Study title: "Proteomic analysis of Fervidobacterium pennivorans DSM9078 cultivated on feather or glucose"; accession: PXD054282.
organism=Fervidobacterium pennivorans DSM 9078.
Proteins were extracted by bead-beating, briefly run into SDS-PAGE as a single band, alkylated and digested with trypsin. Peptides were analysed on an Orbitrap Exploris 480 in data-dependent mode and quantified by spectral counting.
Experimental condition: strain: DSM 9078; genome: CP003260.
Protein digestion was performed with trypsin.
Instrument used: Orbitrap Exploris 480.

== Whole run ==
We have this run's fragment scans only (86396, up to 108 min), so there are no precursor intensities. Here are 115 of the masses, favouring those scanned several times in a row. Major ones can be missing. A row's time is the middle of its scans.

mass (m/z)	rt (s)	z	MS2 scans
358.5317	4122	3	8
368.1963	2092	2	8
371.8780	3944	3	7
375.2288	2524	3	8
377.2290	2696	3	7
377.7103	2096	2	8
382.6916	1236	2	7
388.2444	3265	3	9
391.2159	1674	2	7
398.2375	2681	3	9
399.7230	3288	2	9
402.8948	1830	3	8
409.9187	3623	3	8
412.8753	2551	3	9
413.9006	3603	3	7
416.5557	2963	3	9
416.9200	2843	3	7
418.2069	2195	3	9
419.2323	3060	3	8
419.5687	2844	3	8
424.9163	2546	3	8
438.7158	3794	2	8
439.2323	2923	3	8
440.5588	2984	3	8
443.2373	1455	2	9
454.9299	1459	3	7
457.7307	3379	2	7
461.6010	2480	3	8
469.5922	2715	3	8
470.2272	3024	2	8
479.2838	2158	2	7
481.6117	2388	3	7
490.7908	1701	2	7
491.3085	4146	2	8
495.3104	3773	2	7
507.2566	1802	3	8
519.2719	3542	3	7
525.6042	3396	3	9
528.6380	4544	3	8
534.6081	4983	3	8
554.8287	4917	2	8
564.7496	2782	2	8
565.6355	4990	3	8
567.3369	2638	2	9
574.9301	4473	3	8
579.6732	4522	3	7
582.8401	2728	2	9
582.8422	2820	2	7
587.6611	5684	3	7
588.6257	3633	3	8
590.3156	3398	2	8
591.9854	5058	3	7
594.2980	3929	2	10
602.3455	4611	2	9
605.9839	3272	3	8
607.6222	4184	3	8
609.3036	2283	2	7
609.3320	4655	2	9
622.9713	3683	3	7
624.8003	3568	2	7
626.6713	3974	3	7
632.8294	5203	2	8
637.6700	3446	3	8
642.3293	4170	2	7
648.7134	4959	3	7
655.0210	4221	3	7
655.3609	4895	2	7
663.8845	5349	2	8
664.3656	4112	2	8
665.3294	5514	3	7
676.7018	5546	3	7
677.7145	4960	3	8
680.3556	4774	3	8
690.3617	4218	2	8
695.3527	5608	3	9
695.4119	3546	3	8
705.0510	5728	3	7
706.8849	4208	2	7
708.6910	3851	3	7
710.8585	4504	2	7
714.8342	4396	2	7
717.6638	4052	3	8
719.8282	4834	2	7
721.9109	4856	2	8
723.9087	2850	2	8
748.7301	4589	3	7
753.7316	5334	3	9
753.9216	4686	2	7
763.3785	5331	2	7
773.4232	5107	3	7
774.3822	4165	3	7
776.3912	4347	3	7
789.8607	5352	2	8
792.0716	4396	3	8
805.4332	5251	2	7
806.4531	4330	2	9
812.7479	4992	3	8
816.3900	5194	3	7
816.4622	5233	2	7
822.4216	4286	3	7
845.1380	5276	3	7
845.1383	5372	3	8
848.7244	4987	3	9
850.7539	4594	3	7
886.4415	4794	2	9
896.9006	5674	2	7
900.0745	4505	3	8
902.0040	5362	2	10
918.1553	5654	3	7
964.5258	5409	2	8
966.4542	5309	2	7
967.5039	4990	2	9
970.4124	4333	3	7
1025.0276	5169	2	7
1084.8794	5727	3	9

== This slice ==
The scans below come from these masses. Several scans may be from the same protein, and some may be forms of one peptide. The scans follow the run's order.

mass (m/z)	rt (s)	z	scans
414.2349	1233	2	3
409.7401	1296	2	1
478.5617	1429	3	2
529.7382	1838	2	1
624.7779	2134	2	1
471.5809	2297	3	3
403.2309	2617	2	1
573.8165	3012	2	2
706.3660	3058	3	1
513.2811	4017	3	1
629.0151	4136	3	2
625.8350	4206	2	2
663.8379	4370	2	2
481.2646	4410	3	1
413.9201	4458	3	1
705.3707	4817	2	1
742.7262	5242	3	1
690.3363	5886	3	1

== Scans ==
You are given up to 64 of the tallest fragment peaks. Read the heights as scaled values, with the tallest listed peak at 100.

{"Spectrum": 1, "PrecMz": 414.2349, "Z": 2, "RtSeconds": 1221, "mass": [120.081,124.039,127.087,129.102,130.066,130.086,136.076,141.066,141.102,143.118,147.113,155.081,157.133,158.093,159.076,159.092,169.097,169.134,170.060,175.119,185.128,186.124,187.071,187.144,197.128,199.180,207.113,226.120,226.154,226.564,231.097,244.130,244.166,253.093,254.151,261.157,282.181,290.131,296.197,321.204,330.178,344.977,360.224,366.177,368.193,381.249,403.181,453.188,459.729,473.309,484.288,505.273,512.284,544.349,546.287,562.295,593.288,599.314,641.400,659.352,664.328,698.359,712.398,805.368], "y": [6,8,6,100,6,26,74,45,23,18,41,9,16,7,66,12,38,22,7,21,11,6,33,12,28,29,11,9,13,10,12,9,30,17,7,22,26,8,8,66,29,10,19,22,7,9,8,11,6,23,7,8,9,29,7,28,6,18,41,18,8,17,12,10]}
ID: GEPAIVNK, 99%
Source protein: tRNA(Met) cytidine acetate ligase (tmcAL, H9UEY4)
Peak annotations: 129.102 (y1-H2O), 130.086 (y1-NH3), 147.113 (y1), 159.076 (a2), 187.071 (b2), 244.130 (y2-NH3), 261.157 (y2), 282.181 (int. PAI), 321.204 (y6 2+), 360.224 (y3), 381.249 (int. PAIV), 473.309 (y4), 544.349 (y5), 641.400 (y6), 664.328 (b7-NH3)

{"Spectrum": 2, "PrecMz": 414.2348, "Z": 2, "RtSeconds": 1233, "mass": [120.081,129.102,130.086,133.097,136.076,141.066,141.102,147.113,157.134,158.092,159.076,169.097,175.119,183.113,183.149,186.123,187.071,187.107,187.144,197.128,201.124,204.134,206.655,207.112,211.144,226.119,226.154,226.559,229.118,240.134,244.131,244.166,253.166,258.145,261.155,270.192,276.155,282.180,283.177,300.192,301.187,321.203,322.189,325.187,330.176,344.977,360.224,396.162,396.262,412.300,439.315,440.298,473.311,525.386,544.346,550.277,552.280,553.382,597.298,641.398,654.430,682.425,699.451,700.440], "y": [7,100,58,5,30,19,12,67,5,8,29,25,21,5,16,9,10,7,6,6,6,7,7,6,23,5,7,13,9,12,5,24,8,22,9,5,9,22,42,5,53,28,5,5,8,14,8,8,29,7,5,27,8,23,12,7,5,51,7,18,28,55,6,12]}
The same precursor as scan 1 and at about the same time. Shared peaks include scan 1's b2, y1, y2, y3, y4, y5, y6 and y6 2+.
ID: GEPAIVNK, 99%
Source protein: tRNA(Met) cytidine acetate ligase (tmcAL, H9UEY4)
Peak annotations: 129.102 (y1-H2O), 130.086 (y1-NH3), 147.113 (y1), 159.076 (a2), 187.071 (b2), 244.131 (y2-NH3), 261.155 (y2), 282.180 (int. PAI), 321.203 (y6 2+), 360.224 (y3), 473.311 (y4), 544.346 (y5), 641.398 (y6)

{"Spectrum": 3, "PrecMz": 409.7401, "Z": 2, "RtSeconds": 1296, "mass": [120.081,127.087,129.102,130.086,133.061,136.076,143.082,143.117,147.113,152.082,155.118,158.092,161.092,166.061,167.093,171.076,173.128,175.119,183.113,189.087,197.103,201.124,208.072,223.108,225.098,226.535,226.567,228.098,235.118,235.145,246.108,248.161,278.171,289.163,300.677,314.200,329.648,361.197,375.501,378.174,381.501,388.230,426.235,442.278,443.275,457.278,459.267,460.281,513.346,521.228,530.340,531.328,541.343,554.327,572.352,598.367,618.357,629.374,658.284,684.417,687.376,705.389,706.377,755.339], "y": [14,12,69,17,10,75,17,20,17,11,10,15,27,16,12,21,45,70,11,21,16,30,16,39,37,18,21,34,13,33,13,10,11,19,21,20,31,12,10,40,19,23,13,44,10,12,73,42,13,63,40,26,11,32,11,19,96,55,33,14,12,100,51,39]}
ID: LSSATAIR, 99%
Source protein: tRNA(Met) cytidine acetate ligase (tmcAL, H9UEY4)
Peak annotations: 158.092 (y1-NH3), 173.128 (a2), 175.119 (y1), 183.113 (b2-H2O), 201.124 (b2), 228.098 (int. SSA-H2O), 246.108 (int. SSA), 300.677 (y6-H2O 2+), 442.278 (y4-H2O), 531.328 (y5), 618.357 (y6), 687.376 (y7-H2O), 705.389 (y7)
Another precursor seems to contribute: RLTAVGPGGLKR, 3+, precursor 408.92. Ions: 530.340 (y5), 541.343 (b5), 598.367 (b6), 684.417 (y7)

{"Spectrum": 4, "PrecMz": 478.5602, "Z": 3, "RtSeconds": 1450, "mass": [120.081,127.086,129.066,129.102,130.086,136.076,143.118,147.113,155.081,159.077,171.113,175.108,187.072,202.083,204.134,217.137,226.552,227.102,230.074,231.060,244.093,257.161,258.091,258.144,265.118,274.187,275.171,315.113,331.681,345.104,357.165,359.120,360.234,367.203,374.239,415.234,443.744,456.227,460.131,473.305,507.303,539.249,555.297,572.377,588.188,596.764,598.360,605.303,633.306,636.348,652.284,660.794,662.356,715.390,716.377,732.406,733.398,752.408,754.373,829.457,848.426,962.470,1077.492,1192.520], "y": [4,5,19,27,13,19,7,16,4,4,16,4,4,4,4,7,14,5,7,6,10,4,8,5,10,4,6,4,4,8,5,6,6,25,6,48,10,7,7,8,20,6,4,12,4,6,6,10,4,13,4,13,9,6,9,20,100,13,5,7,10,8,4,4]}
ID: IGADDNDPEFRGK, 99%
Source protein: tRNA(Met) cytidine acetate ligase (tmcAL, H9UEY4)
Peak annotations: 120.081 (immonium F), 129.102 (y1-H2O), 130.086 (y1-NH3), 143.118 (a2), 147.113 (y1), 159.077 (int. AD-CO), 171.113 (b2), 187.072 (int. AD), 204.134 (y2), 227.102 (int. PE), 231.060 (int. DD), 244.093 (int. GAD), 345.104 (int. DDN), 359.120 (int. GADD), 360.234 (y3), 367.203 (y6 2+), 460.131 (int. DDND), 507.303 (y4), 539.249 (y9 2+), 596.764 (y10 2+), 636.348 (y5), 652.284 (y12-NH3 2+), 660.794 (y12 2+), 715.390 (y6-H2O), 716.377 (y6-NH3), 733.398 (y6), 848.426 (y7), 962.470 (y8), 1077.492 (y9), 1192.520 (y10)
Another precursor seems to contribute: AGPC(cam)VVVQK, 2+, precursor 479.26. Ions: 129.066 (b2), 275.171 (y2), 374.239 (y3), 473.305 (y4), 572.377 (y5), 732.406 (y6), 829.457 (y7)

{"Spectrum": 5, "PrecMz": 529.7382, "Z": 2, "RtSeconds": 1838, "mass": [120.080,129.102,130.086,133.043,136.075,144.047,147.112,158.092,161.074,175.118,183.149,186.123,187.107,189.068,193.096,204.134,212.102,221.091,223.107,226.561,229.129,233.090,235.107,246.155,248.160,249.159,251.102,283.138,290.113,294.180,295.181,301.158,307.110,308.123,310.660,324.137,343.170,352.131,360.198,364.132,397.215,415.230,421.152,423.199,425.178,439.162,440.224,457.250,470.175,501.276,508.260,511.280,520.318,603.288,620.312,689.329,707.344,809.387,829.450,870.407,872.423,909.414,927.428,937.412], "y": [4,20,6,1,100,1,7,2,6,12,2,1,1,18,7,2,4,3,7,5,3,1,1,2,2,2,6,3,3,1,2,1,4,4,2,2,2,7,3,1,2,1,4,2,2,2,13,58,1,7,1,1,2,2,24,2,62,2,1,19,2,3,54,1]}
ID: MGYSYPNAR, 99%
Source protein: tRNA(Met) cytidine acetate ligase (tmcAL, H9UEY4)
Peak annotations: 136.075 (immonium Y), 158.092 (y1-NH3), 161.074 (a2), 175.118 (y1), 189.068 (b2), 193.096 (int. GY-CO), 212.102 (int. PN), 221.091 (int. GY), 223.107 (int. YS-CO), 229.129 (y4 2+), 233.090 (int. YS-H2O), 246.155 (y2), 251.102 (int. YS), 283.138 (int. PNA), 290.113 (int. GYS-H2O), 308.123 (int. GYS), 310.660 (y5 2+), 324.137 (a3), 343.170 (y3-NH3), 352.131 (b3), 360.198 (y3), 421.152 (b4-H2O), 439.162 (b4), 440.224 (y4-NH3), 457.250 (y4), 603.288 (y5-NH3), 620.312 (y5), 689.329 (y6-H2O), 707.344 (y6), 870.407 (y7), 909.414 (y8-H2O), 927.428 (y8)

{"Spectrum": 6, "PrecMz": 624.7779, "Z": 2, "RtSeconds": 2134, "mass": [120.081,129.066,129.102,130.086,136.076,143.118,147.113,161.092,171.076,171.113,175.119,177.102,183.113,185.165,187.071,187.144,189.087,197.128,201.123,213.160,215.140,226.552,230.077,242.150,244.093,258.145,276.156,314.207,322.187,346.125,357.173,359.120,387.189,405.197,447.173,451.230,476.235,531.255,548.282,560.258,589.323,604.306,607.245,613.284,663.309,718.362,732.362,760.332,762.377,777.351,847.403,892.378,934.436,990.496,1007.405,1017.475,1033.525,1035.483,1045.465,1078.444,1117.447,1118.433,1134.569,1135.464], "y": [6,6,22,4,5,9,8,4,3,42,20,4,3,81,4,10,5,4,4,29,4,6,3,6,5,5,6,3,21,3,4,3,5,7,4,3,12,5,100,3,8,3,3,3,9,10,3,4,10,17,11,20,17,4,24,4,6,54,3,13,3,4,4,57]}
Against scan 4, the neutral mass is about 185.12 Da lighter. The peaks in common include that scan's b2. Shifted by that mass: that scan's y3 to 175.119 (y1 here), y4 to 322.187 (y2 here), y5 to 451.230 (y3 here), y6 to 548.282 (y4 here), y7 to 663.309 (y5 here).
ID: IGADDNDPEFR, 99%
Source protein: tRNA(Met) cytidine acetate ligase (tmcAL, H9UEY4)
Peak annotations: 120.081 (immonium F), 129.066 (int. GA), 143.118 (a2), 171.113 (b2), 175.119 (y1), 187.071 (int. AD), 230.077 (int. DN), 242.150 (b3), 244.093 (int. GAD), 322.187 (y2), 357.173 (b4), 359.120 (int. GADD), 451.230 (y3), 531.255 (y4-NH3), 548.282 (y4), 663.309 (y5), 760.332 (y6-NH3), 777.351 (y6), 892.378 (y7), 1007.405 (y8), 1078.444 (y9), 1117.447 (y10-H2O), 1118.433 (y10-NH3), 1135.464 (y10)

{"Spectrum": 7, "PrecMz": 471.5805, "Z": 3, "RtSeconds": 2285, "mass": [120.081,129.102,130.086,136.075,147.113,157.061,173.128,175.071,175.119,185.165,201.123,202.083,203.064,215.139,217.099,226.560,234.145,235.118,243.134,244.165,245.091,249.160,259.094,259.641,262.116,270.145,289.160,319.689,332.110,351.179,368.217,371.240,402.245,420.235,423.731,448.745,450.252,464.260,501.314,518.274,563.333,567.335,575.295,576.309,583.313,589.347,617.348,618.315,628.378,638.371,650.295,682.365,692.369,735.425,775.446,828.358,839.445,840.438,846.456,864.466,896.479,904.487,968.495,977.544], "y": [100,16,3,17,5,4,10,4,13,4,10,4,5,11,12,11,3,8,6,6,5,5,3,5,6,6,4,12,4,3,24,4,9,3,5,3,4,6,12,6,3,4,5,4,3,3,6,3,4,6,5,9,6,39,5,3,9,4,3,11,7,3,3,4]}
ID: FNSSIEPHVINR, 99%
Source protein: tRNA(Met) cytidine acetate ligase (tmcAL, H9UEY4)
Peak annotations: 120.081 (immonium F), 157.061 (int. SS-H2O), 173.128 (int. SI-CO), 175.071 (int. SS), 175.119 (y1), 201.123 (int. SI), 202.083 (int. NS), 215.139 (int. IE-CO), 235.118 (int. PH), 243.134 (int. IE), 245.091 (b2-NH3), 262.116 (b2), 289.160 (y2), 319.689 (y5 2+), 368.217 (y6 2+), 402.245 (y3), 423.731 (y7-H2O 2+), 464.260 (int. HVIN), 501.314 (y4), 576.309 (y10 2+), 638.371 (y5), 735.425 (y6), 846.456 (y7-H2O), 864.466 (y7), 977.544 (y8)

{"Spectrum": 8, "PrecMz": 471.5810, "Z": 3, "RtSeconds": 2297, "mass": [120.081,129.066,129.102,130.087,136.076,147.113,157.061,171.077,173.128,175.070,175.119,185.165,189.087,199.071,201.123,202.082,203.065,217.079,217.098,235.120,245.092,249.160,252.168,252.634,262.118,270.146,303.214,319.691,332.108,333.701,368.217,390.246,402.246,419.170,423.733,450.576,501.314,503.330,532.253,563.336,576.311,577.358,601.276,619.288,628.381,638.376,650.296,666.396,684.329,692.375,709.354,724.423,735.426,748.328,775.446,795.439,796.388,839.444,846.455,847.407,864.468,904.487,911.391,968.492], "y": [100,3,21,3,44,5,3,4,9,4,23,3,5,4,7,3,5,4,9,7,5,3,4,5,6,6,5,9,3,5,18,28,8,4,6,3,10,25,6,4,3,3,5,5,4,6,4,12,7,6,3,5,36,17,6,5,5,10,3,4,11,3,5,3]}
The same precursor as scan 7 and at about the same time. Shared peaks include scan 7's y3, y4, y5, y5 2+, y6, y6 2+, y7 and y10 2+.
ID: FNSSIEPHVINR, 99%
Source protein: tRNA(Met) cytidine acetate ligase (tmcAL, H9UEY4)
Peak annotations: 120.081 (immonium F), 157.061 (int. SS-H2O), 175.070 (int. SS), 175.119 (y1), 202.082 (int. NS), 235.120 (int. PH), 245.092 (b2-NH3), 262.118 (b2), 319.691 (y5 2+), 368.217 (y6 2+), 402.246 (y3), 423.733 (y7-H2O 2+), 501.314 (y4), 576.311 (y10 2+), 638.376 (y5), 735.426 (y6), 846.455 (y7-H2O), 864.468 (y7)
Another precursor seems to contribute: LSDEEFEIM(ox)KR, 3+, precursor 471.56. Ions: 201.123 (b2), 303.214 (y2), 563.336 (y4), 692.375 (y5), 839.444 (y6), 968.492 (y7)

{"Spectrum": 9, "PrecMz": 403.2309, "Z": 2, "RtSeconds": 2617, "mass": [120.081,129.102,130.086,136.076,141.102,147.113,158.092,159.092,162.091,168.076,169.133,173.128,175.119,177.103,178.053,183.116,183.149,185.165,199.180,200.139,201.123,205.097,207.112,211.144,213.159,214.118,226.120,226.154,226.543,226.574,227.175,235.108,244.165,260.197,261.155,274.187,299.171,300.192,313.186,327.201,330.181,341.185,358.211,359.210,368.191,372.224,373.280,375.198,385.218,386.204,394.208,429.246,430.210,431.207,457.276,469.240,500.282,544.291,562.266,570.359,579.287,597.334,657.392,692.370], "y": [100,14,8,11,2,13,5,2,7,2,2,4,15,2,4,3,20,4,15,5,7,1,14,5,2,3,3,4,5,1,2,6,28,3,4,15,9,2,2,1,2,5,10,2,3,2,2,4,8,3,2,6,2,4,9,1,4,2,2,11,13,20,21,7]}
ID: ILGFNNK, 80%
Source protein: tRNA(Met) cytidine acetate ligase (tmcAL, H9UEY4), if the peptide is right
Peak annotations: 120.081 (immonium F), 129.102 (y1-H2O), 130.086 (y1-NH3), 147.113 (y1), 199.180 (a2), 227.175 (b2), 261.155 (y2), 375.198 (y3), 562.266 (y5-NH3), 579.287 (y5), 692.370 (y6)

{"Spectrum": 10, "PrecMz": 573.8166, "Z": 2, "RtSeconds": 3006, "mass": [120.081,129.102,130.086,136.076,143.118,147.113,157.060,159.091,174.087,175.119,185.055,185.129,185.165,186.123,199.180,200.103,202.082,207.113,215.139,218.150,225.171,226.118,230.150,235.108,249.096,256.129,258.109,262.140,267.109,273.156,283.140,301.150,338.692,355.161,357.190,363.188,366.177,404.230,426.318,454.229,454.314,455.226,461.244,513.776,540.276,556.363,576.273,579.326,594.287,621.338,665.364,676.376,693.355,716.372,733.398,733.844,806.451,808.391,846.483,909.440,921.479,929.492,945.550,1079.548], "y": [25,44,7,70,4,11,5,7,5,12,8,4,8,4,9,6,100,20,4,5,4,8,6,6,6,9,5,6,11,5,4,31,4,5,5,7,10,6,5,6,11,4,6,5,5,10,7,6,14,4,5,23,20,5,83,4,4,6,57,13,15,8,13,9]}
ID: SNVLGPQYLR, 99%
Source protein: tRNA(Met) cytidine acetate ligase (tmcAL, H9UEY4)
Peak annotations: 136.076 (immonium Y), 174.087 (a2), 175.119 (y1), 185.055 (b2-NH3), 202.082 (b2), 226.118 (int. PQ), 273.156 (a3), 283.140 (b3-H2O), 301.150 (b3), 338.692 (y5 2+), 454.229 (b5-NH3), 579.326 (y4), 676.376 (y5), 716.372 (y6-NH3), 733.398 (y6), 846.483 (y7), 945.550 (y8)

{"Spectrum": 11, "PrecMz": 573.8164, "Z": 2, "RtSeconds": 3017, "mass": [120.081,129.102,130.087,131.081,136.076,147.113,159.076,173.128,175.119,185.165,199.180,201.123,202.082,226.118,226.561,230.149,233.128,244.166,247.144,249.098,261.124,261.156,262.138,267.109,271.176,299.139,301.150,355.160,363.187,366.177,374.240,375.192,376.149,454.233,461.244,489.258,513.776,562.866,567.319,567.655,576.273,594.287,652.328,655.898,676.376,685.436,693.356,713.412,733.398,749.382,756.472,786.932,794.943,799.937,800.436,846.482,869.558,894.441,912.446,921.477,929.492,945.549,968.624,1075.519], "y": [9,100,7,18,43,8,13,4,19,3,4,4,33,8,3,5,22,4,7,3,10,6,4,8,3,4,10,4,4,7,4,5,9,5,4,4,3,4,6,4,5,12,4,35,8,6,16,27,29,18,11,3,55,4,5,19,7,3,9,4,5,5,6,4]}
The same precursor as scan 10 and at about the same time. Shared peaks include scan 10's b2, b3, y1, y5, y6, y7 and y8.
ID: SNVLGPQYLR, 99%
Source protein: tRNA(Met) cytidine acetate ligase (tmcAL, H9UEY4)
Peak annotations: 136.076 (immonium Y), 175.119 (y1), 202.082 (b2), 271.176 (y2-NH3), 301.150 (b3), 454.233 (b5-NH3), 676.376 (y5), 733.398 (y6), 846.482 (y7), 945.549 (y8)
Another precursor seems to contribute: KYDGERVIAGNIILR, 3+, precursor 573.00. Ions: 685.436 (y6), 756.472 (y7), 869.558 (y8), 968.624 (y9)

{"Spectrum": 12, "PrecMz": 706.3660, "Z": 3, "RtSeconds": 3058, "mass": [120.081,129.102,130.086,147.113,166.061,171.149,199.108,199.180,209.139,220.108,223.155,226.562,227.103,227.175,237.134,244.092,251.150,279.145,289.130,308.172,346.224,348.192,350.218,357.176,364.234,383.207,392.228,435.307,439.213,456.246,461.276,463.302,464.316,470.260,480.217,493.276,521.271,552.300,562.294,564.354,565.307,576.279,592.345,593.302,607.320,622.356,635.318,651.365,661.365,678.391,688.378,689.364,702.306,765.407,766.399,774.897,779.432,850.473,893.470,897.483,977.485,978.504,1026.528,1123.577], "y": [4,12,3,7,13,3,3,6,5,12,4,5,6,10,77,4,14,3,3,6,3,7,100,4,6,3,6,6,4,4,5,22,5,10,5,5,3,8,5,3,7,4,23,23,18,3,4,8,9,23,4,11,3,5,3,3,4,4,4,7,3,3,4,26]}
ID: VAHMLVNQTPEFQAEFKK, 99%
Source protein: tRNA(Met) cytidine acetate ligase (tmcAL, H9UEY4)
Peak annotations: 120.081 (immonium F), 129.102 (y1-H2O), 130.086 (y1-NH3), 147.113 (y1), 220.108 (b4 2+), 308.172 (b3), 383.207 (b7 2+), 439.213 (b4), 552.300 (b5), 562.294 (y9 2+), 622.356 (y5), 651.365 (b6), 765.407 (b7), 893.470 (b8), 897.483 (y7), 977.485 (b9-NH3), 1026.528 (y8), 1123.577 (y9)

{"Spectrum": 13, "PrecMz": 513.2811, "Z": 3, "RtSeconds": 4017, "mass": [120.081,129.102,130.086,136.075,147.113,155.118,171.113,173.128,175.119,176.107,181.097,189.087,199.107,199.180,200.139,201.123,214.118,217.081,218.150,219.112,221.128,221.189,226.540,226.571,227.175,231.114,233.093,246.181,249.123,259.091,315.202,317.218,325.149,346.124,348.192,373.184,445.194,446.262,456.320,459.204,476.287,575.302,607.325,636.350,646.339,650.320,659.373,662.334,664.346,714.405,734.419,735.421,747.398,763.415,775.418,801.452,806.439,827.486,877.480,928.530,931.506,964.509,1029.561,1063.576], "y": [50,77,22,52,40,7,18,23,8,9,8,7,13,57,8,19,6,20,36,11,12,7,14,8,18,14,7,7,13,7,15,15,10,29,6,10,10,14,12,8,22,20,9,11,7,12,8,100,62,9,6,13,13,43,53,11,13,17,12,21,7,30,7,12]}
ID: KYALMGVLSEEVAK, 99%
Source protein: tRNA(Met) cytidine acetate ligase (tmcAL, H9UEY4)
Peak annotations: 129.102 (y1-H2O), 130.086 (y1-NH3), 136.075 (immonium Y), 147.113 (y1), 171.113 (int. VA), 189.087 (int. SE-CO), 200.139 (y2-H2O), 201.123 (y2-NH3), 217.081 (int. SE), 218.150 (y2), 259.091 (int. EE), 317.218 (y3), 346.124 (int. SEE), 348.192 (int. YAL), 445.194 (int. SEEV), 446.262 (y4), 476.287 (b4), 575.302 (y5), 607.325 (b5), 636.350 (a6), 646.339 (b6-H2O), 662.334 (y6), 664.346 (b6), 735.421 (a7), 763.415 (b7), 775.418 (y7), 931.506 (y9)
Another precursor seems to contribute: LLFTVSAFSKEPAK, 3+, precursor 513.29. Ions: 227.175 (b2), 315.202 (y3), 659.373 (y6), 806.439 (y7), 877.480 (y8), 964.509 (y9), 1063.576 (y10)

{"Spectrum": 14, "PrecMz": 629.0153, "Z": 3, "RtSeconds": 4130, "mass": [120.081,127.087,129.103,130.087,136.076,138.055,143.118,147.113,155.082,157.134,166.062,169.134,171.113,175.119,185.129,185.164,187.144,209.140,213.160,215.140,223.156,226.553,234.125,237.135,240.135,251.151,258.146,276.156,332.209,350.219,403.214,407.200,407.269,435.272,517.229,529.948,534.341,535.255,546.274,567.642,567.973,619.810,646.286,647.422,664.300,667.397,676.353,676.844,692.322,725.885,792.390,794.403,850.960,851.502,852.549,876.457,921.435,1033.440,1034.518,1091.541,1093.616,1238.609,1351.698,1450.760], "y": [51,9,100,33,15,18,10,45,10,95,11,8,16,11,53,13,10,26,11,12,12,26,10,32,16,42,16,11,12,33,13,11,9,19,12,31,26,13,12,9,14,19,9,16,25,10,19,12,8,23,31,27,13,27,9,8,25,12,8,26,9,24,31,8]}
ID: AILHVLFGLEKEQMEK, 99%
Source protein: tRNA(Met) cytidine acetate ligase (tmcAL, H9UEY4)
Peak annotations: 120.081 (immonium F), 129.103 (y1-H2O), 130.087 (y1-NH3), 143.118 (int. GL-CO), 147.113 (y1), 157.134 (a2), 171.113 (int. GL), 185.129 (b2), 185.164 (int. VL-CO), 209.140 (int. HV-CO), 213.160 (int. VL), 223.156 (int. LH-CO), 237.135 (int. HV), 251.151 (int. LH), 258.146 (y2-H2O), 276.156 (y2), 350.219 (int. LHV), 407.200 (y3), 435.272 (b4), 529.948 (y13 3+), 534.341 (b5), 535.255 (y4), 546.274 (y9 2+), 567.642 (y14 3+), 567.973 (y14 3+ iso1), 619.810 (y10 2+), 646.286 (y5-H2O), 647.422 (b6), 664.300 (y5), 676.353 (y11 2+), 725.885 (y12 2+), 792.390 (y6), 850.960 (y14 2+), 921.435 (y7), 1034.518 (y8), 1091.541 (y9), 1238.609 (y10), 1351.698 (y11), 1450.760 (y12)

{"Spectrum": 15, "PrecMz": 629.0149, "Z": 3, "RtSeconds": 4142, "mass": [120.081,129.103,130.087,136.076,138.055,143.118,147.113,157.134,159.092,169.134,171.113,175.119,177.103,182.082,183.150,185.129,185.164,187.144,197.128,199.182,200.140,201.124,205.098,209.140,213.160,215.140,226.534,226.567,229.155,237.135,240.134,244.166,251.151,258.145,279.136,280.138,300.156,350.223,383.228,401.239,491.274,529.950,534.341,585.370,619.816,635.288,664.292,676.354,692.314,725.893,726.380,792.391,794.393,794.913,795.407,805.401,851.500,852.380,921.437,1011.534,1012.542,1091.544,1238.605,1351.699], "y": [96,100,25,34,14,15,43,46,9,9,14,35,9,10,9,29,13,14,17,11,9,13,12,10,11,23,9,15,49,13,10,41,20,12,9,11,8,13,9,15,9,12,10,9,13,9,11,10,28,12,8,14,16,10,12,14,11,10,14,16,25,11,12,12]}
The same precursor as scan 14 and at about the same time. Shared peaks include that scan's y7, y9, y10, y10 2+, y11, y11 2+, y12 2+ and y13 3+.
ID: AILHVLFGLEKEQMEK, 99%
Source protein: tRNA(Met) cytidine acetate ligase (tmcAL, H9UEY4)
Peak annotations: 120.081 (immonium F), 129.103 (y1-H2O), 130.087 (y1-NH3), 147.113 (y1), 157.134 (a2), 185.129 (b2), 258.145 (y2-H2O), 300.156 (int. GLE), 350.223 (int. LHV), 529.950 (y13 3+), 534.341 (b5), 619.816 (y10 2+), 664.292 (y5), 676.354 (y11 2+), 725.893 (y12 2+), 792.391 (y6), 851.500 (b8), 921.437 (y7), 1091.544 (y9), 1238.605 (y10), 1351.699 (y11)

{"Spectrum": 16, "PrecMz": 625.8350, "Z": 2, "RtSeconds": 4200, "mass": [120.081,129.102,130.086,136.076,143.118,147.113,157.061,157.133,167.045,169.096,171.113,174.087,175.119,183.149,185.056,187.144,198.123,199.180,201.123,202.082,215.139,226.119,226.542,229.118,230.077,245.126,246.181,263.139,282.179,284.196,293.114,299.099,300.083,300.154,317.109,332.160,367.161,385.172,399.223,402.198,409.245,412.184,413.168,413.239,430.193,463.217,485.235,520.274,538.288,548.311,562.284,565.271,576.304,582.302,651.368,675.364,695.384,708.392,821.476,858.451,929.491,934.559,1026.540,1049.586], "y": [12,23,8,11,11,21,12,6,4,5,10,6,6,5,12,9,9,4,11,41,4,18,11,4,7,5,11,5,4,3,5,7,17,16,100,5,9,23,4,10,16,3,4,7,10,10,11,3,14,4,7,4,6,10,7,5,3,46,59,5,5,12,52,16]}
ID: SNDILGIEYVK, 99%
Source protein: tRNA(Met) cytidine acetate ligase (tmcAL, H9UEY4)
Peak annotations: 129.102 (y1-H2O), 130.086 (y1-NH3), 136.076 (immonium Y), 143.118 (int. LG-CO), 147.113 (y1), 171.113 (int. LG), 174.087 (a2), 185.056 (b2-NH3), 201.123 (int. DI-CO), 202.082 (b2), 229.118 (int. DI), 230.077 (int. ND), 246.181 (y2), 263.139 (int. YV), 284.196 (int. ILG), 293.114 (int. EY), 299.099 (b3-H2O), 300.083 (b3-NH3), 300.154 (int. GIE), 317.109 (b3), 399.223 (int. DILG), 402.198 (a4), 409.245 (y3), 412.184 (b4-H2O), 413.168 (b4-NH3), 413.239 (int. LGIE), 430.193 (b4), 463.217 (int. GIEY), 520.274 (y4-H2O), 538.288 (y4), 651.368 (y5), 708.392 (y6), 821.476 (y7), 934.559 (y8), 1049.586 (y9)

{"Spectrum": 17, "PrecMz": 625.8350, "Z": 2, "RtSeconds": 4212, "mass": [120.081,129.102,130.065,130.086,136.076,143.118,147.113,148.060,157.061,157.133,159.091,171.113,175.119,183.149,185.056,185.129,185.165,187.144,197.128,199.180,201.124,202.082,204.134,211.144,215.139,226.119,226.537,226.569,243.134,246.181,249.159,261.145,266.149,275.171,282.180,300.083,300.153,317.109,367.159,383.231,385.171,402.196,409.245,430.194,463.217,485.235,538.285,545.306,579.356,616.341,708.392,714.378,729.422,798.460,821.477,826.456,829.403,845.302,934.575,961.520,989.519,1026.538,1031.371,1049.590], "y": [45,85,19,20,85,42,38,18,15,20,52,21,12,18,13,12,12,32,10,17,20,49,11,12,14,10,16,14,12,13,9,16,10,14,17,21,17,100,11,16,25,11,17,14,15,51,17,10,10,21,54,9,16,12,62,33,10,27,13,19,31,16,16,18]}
Same precursor as scan 16 and at about the same time. Shared peaks include scan 16's b4, y1, y2, y3, y4, y6, y7 and y9.
ID: SNDILGIEYVK, 99%
Source protein: tRNA(Met) cytidine acetate ligase (tmcAL, H9UEY4)
Peak annotations: 129.102 (y1-H2O), 130.086 (y1-NH3), 136.076 (immonium Y), 147.113 (y1), 185.056 (b2-NH3), 202.082 (b2), 246.181 (y2), 300.083 (b3-NH3), 300.153 (int. GIE), 317.109 (b3), 402.196 (a4), 409.245 (y3), 430.194 (b4), 463.217 (int. GIEY), 538.285 (y4), 708.392 (y6), 821.477 (y7), 1049.590 (y9)
Another precursor seems to contribute: HEGNYEDWLIAQAAAGK, 3+, precursor 624.97. Ions: 204.134 (y2), 275.171 (y3), 545.306 (y6), 616.341 (y7), 729.422 (y8), 845.302 (b7)

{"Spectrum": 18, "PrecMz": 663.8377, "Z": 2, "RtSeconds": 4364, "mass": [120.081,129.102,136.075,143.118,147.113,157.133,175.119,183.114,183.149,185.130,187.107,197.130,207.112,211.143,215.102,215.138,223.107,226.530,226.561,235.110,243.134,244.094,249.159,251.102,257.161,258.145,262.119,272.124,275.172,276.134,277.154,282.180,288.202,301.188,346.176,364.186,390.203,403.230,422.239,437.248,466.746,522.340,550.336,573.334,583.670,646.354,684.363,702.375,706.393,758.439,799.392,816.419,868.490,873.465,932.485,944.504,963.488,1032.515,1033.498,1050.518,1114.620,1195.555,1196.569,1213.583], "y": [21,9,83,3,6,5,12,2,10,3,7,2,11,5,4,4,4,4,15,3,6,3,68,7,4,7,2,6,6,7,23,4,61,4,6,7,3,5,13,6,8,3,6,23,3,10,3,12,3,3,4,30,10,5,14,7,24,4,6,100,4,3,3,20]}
ID: IYSFNEGLDLR, 99%
Source protein: tRNA(Met) cytidine acetate ligase (tmcAL, H9UEY4)
Peak annotations: 120.081 (immonium F), 136.075 (immonium Y), 175.119 (y1), 207.112 (int. SF-CO), 223.107 (int. YS-CO), 235.110 (int. SF), 244.094 (int. NE), 249.159 (a2), 251.102 (int. YS), 262.119 (int. FN), 277.154 (b2), 288.202 (y2), 346.176 (b3-H2O), 364.186 (b3), 403.230 (y3), 573.334 (y5), 684.363 (y6-H2O), 702.375 (y6), 799.392 (y7-NH3), 816.419 (y7), 963.488 (y8), 1032.515 (y9-H2O), 1033.498 (y9-NH3), 1050.518 (y9), 1213.583 (y10)

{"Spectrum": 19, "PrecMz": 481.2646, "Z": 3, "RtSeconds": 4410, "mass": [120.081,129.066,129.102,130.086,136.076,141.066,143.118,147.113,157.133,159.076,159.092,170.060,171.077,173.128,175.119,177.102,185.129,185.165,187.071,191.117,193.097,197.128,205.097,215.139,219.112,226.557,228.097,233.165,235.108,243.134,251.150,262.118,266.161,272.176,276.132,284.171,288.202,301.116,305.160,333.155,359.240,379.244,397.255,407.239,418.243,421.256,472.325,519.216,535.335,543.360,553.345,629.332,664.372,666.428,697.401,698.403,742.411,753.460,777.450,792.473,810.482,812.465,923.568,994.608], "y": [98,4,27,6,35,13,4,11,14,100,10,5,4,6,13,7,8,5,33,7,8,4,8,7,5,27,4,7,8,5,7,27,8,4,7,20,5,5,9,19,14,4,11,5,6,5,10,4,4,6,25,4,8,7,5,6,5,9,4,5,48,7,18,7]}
ID: DAGGFALGSIGVLHK, 99%
Source protein: tRNA(Met) cytidine acetate ligase (tmcAL, H9UEY4)
Peak annotations: 120.081 (immonium F), 129.066 (int. AG), 129.102 (y1-H2O), 130.086 (y1-NH3), 147.113 (y1), 157.133 (int. AL-CO), 159.076 (a2), 177.102 (int. GF-CO), 185.129 (int. AL), 187.071 (b2), 191.117 (int. FA-CO), 205.097 (int. GF), 219.112 (int. FA), 251.150 (int. LH), 262.118 (int. GGF), 266.161 (y2-H2O), 276.132 (int. GFA), 284.171 (y2), 301.116 (b4), 333.155 (int. AGGF), 379.244 (y3-H2O), 397.255 (y3), 407.239 (int. GVLH), 519.216 (b6), 553.345 (y5), 666.428 (y6), 753.460 (y7), 792.473 (y8-H2O), 810.482 (y8), 923.568 (y9), 994.608 (y10)

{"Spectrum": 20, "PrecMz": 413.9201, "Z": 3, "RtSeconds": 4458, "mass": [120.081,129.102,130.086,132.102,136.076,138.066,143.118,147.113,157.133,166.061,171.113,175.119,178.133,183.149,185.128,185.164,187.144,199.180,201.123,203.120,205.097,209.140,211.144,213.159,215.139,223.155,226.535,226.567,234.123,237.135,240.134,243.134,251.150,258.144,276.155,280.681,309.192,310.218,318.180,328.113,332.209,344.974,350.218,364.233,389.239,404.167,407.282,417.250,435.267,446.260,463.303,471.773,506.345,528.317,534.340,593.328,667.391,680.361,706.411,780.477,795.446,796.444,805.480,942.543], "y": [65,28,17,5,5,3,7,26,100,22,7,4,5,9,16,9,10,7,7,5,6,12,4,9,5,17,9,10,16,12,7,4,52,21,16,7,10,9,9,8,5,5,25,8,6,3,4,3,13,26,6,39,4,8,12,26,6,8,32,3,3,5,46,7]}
Compared with scan 15, this peptide measures about 645.28 Da lighter. Recurring here: scan 15's b2, b5 and y1. Moved by the same mass: scan 15's y7 to 276.155 (y2 here), y9 to 446.260 (y4 here), y10 to 593.328 (y5 here), y11 to 706.411 (y6 here).
ID: AILHVLFGLEK, 99%
Source protein: tRNA(Met) cytidine acetate ligase (tmcAL, H9UEY4)
Peak annotations: 120.081 (immonium F), 129.102 (y1-H2O), 130.086 (y1-NH3), 143.118 (int. GL-CO), 147.113 (y1), 157.133 (a2), 171.113 (int. GL), 185.128 (b2), 185.164 (int. VL-CO), 205.097 (int. FG), 209.140 (int. HV-CO), 213.159 (int. VL), 215.139 (int. LE-CO), 223.155 (int. LH-CO), 237.135 (int. HV), 243.134 (int. LE), 251.150 (int. LH), 258.144 (y2-H2O), 276.155 (y2), 318.180 (int. LFG), 350.218 (int. LHV), 364.233 (int. ILH), 389.239 (y3), 417.250 (b8-H2O 2+), 435.267 (b4), 446.260 (y4), 463.303 (int. ILHV), 471.773 (y8 2+), 506.345 (a5), 528.317 (y9 2+), 534.340 (b5), 593.328 (y5), 706.411 (y6), 805.480 (y7), 942.543 (y8)

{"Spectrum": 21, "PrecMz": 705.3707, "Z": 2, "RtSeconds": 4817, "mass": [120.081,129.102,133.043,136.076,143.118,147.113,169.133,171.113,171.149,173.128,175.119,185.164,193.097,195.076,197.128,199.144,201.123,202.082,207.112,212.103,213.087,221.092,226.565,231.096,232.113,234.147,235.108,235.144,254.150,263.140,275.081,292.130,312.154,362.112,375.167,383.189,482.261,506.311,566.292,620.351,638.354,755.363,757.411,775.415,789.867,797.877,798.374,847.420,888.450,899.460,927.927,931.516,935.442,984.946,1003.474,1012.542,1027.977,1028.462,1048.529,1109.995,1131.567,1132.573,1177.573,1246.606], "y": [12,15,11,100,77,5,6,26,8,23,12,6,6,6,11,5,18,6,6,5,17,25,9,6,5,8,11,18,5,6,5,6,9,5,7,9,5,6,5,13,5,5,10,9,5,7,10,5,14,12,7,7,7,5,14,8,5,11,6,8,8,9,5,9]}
Against scan 13, this peptide measures about 128.09 Da lighter. Shared peaks include that scan's y1, y7 and y9.
ID: YALMGVLSEEVAK, 60%
Source protein: tRNA(Met) cytidine acetate ligase (tmcAL, H9UEY4), if the peptide is right
Peak annotations: 129.102 (y1-H2O), 136.076 (immonium Y), 147.113 (y1), 201.123 (y2-NH3), 207.112 (a2), 235.108 (b2), 757.411 (y7-H2O), 775.415 (y7), 931.516 (y9)
Another precursor seems to contribute: YGATVIANFELC(cam)HYLQSK, 3+, precursor 705.35. Ions: 221.092 (b2), 234.147 (y2), 292.130 (b3), 638.354 (y5), 935.442 (y7), 1048.529 (y8), 1177.573 (y9)

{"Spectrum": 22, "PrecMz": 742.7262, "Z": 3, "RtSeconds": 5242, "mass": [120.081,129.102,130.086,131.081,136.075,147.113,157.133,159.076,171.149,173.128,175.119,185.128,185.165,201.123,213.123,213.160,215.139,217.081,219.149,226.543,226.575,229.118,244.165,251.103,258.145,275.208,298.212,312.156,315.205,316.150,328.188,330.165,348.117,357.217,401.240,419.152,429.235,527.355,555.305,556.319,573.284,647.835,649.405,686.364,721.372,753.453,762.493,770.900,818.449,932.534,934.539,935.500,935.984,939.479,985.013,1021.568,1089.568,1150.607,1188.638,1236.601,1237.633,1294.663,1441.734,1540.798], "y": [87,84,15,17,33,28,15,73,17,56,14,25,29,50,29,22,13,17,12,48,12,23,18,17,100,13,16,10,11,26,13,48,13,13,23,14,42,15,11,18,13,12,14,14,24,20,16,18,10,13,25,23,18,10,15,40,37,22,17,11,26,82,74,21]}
ID: TGVVTDIVFGSESGDINFLKK, 99%
Source protein: tRNA(Met) cytidine acetate ligase (tmcAL, H9UEY4)
Peak annotations: 120.081 (immonium F), 129.102 (y1-H2O), 130.086 (y1-NH3), 131.081 (a2), 147.113 (y1), 159.076 (b2), 173.128 (int. VT-CO), 185.165 (int. IV-CO), 201.123 (int. VT), 213.160 (int. IV), 217.081 (int. TD), 229.118 (int. DI), 258.145 (b3), 275.208 (y2), 312.156 (int. TDI-H2O), 316.150 (int. VTD), 328.188 (int. DIV), 330.165 (int. TDI), 357.217 (b4), 429.235 (int. VTDI), 573.284 (b6), 647.835 (y12 2+), 649.405 (y5), 686.364 (b7), 721.372 (y13 2+), 762.493 (y6), 770.900 (y14 2+), 818.449 (y15-H2O 2+), 934.539 (y8), 935.500 (y17 2+), 985.013 (y18 2+), 1021.568 (y9), 1150.607 (y10), 1237.633 (y11), 1294.663 (y12), 1441.734 (y13), 1540.798 (y14)

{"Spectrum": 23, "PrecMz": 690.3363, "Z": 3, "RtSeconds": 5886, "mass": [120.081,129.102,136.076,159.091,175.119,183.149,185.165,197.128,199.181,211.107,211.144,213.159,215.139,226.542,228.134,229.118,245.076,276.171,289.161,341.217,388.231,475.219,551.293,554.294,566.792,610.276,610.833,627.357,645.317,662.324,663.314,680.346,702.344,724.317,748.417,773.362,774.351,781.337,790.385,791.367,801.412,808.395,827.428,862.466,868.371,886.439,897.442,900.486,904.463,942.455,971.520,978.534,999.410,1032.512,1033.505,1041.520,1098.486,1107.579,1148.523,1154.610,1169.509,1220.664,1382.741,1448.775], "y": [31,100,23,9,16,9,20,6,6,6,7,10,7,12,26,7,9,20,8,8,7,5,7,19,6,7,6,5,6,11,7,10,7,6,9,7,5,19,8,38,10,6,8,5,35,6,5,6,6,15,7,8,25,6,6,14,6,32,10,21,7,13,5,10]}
ID: LVNPDYVVAVMSGNFC(cam)QR, 99%
Source protein: tRNA(Met) cytidine acetate ligase (tmcAL, H9UEY4)
Peak annotations: 120.081 (immonium F), 136.076 (immonium Y), 175.119 (y1), 185.165 (a2), 213.159 (b2), 475.219 (int. PDYV), 610.276 (y4), 702.344 (b6), 724.317 (y5), 781.337 (y6), 801.412 (b7), 868.371 (y7), 900.486 (b8), 971.520 (b9), 999.410 (y8), 1098.486 (y9), 1169.509 (y10)

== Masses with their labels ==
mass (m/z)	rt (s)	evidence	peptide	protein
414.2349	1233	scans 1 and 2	GEPAIVNK	tmcAL
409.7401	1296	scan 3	LSSATAIR	tmcAL
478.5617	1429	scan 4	IGADDNDPEFRGK	tmcAL
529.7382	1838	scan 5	MGYSYPNAR	tmcAL
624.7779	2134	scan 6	IGADDNDPEFR	tmcAL
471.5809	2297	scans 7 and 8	FNSSIEPHVINR	tmcAL
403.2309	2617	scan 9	ILGFNNK (uncertain)	tmcAL, if the peptide is right
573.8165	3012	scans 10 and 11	SNVLGPQYLR	tmcAL
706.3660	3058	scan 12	VAHMLVNQTPEFQAEFKK	tmcAL
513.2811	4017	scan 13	KYALMGVLSEEVAK	tmcAL
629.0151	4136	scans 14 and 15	AILHVLFGLEKEQMEK	tmcAL
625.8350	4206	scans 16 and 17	SNDILGIEYVK	tmcAL
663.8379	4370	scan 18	IYSFNEGLDLR	tmcAL
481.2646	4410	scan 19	DAGGFALGSIGVLHK	tmcAL
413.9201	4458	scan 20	AILHVLFGLEK	tmcAL
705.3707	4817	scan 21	YALMGVLSEEVAK (uncertain)	tmcAL, if the peptide is right
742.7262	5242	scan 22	TGVVTDIVFGSESGDINFLKK	tmcAL
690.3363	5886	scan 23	LVNPDYVVAVMSGNFC(cam)QR	tmcAL

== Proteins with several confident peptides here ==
- Scans 1, 2, 3, 4, 5, 6, 7, 8, 10, 11, 12, 13, 14, 15, 16, 17, 18, 19, 20, 22 and 23: 16 peptides of tRNA(Met) cytidine acetate ligase (tmcAL, H9UEY4). These scans cover residues 27-52, 78-131, 135-157, 161-171, 176-208, 265-275 and 306-331 of its 423 residues. Scans 9 and 21 may belong here too.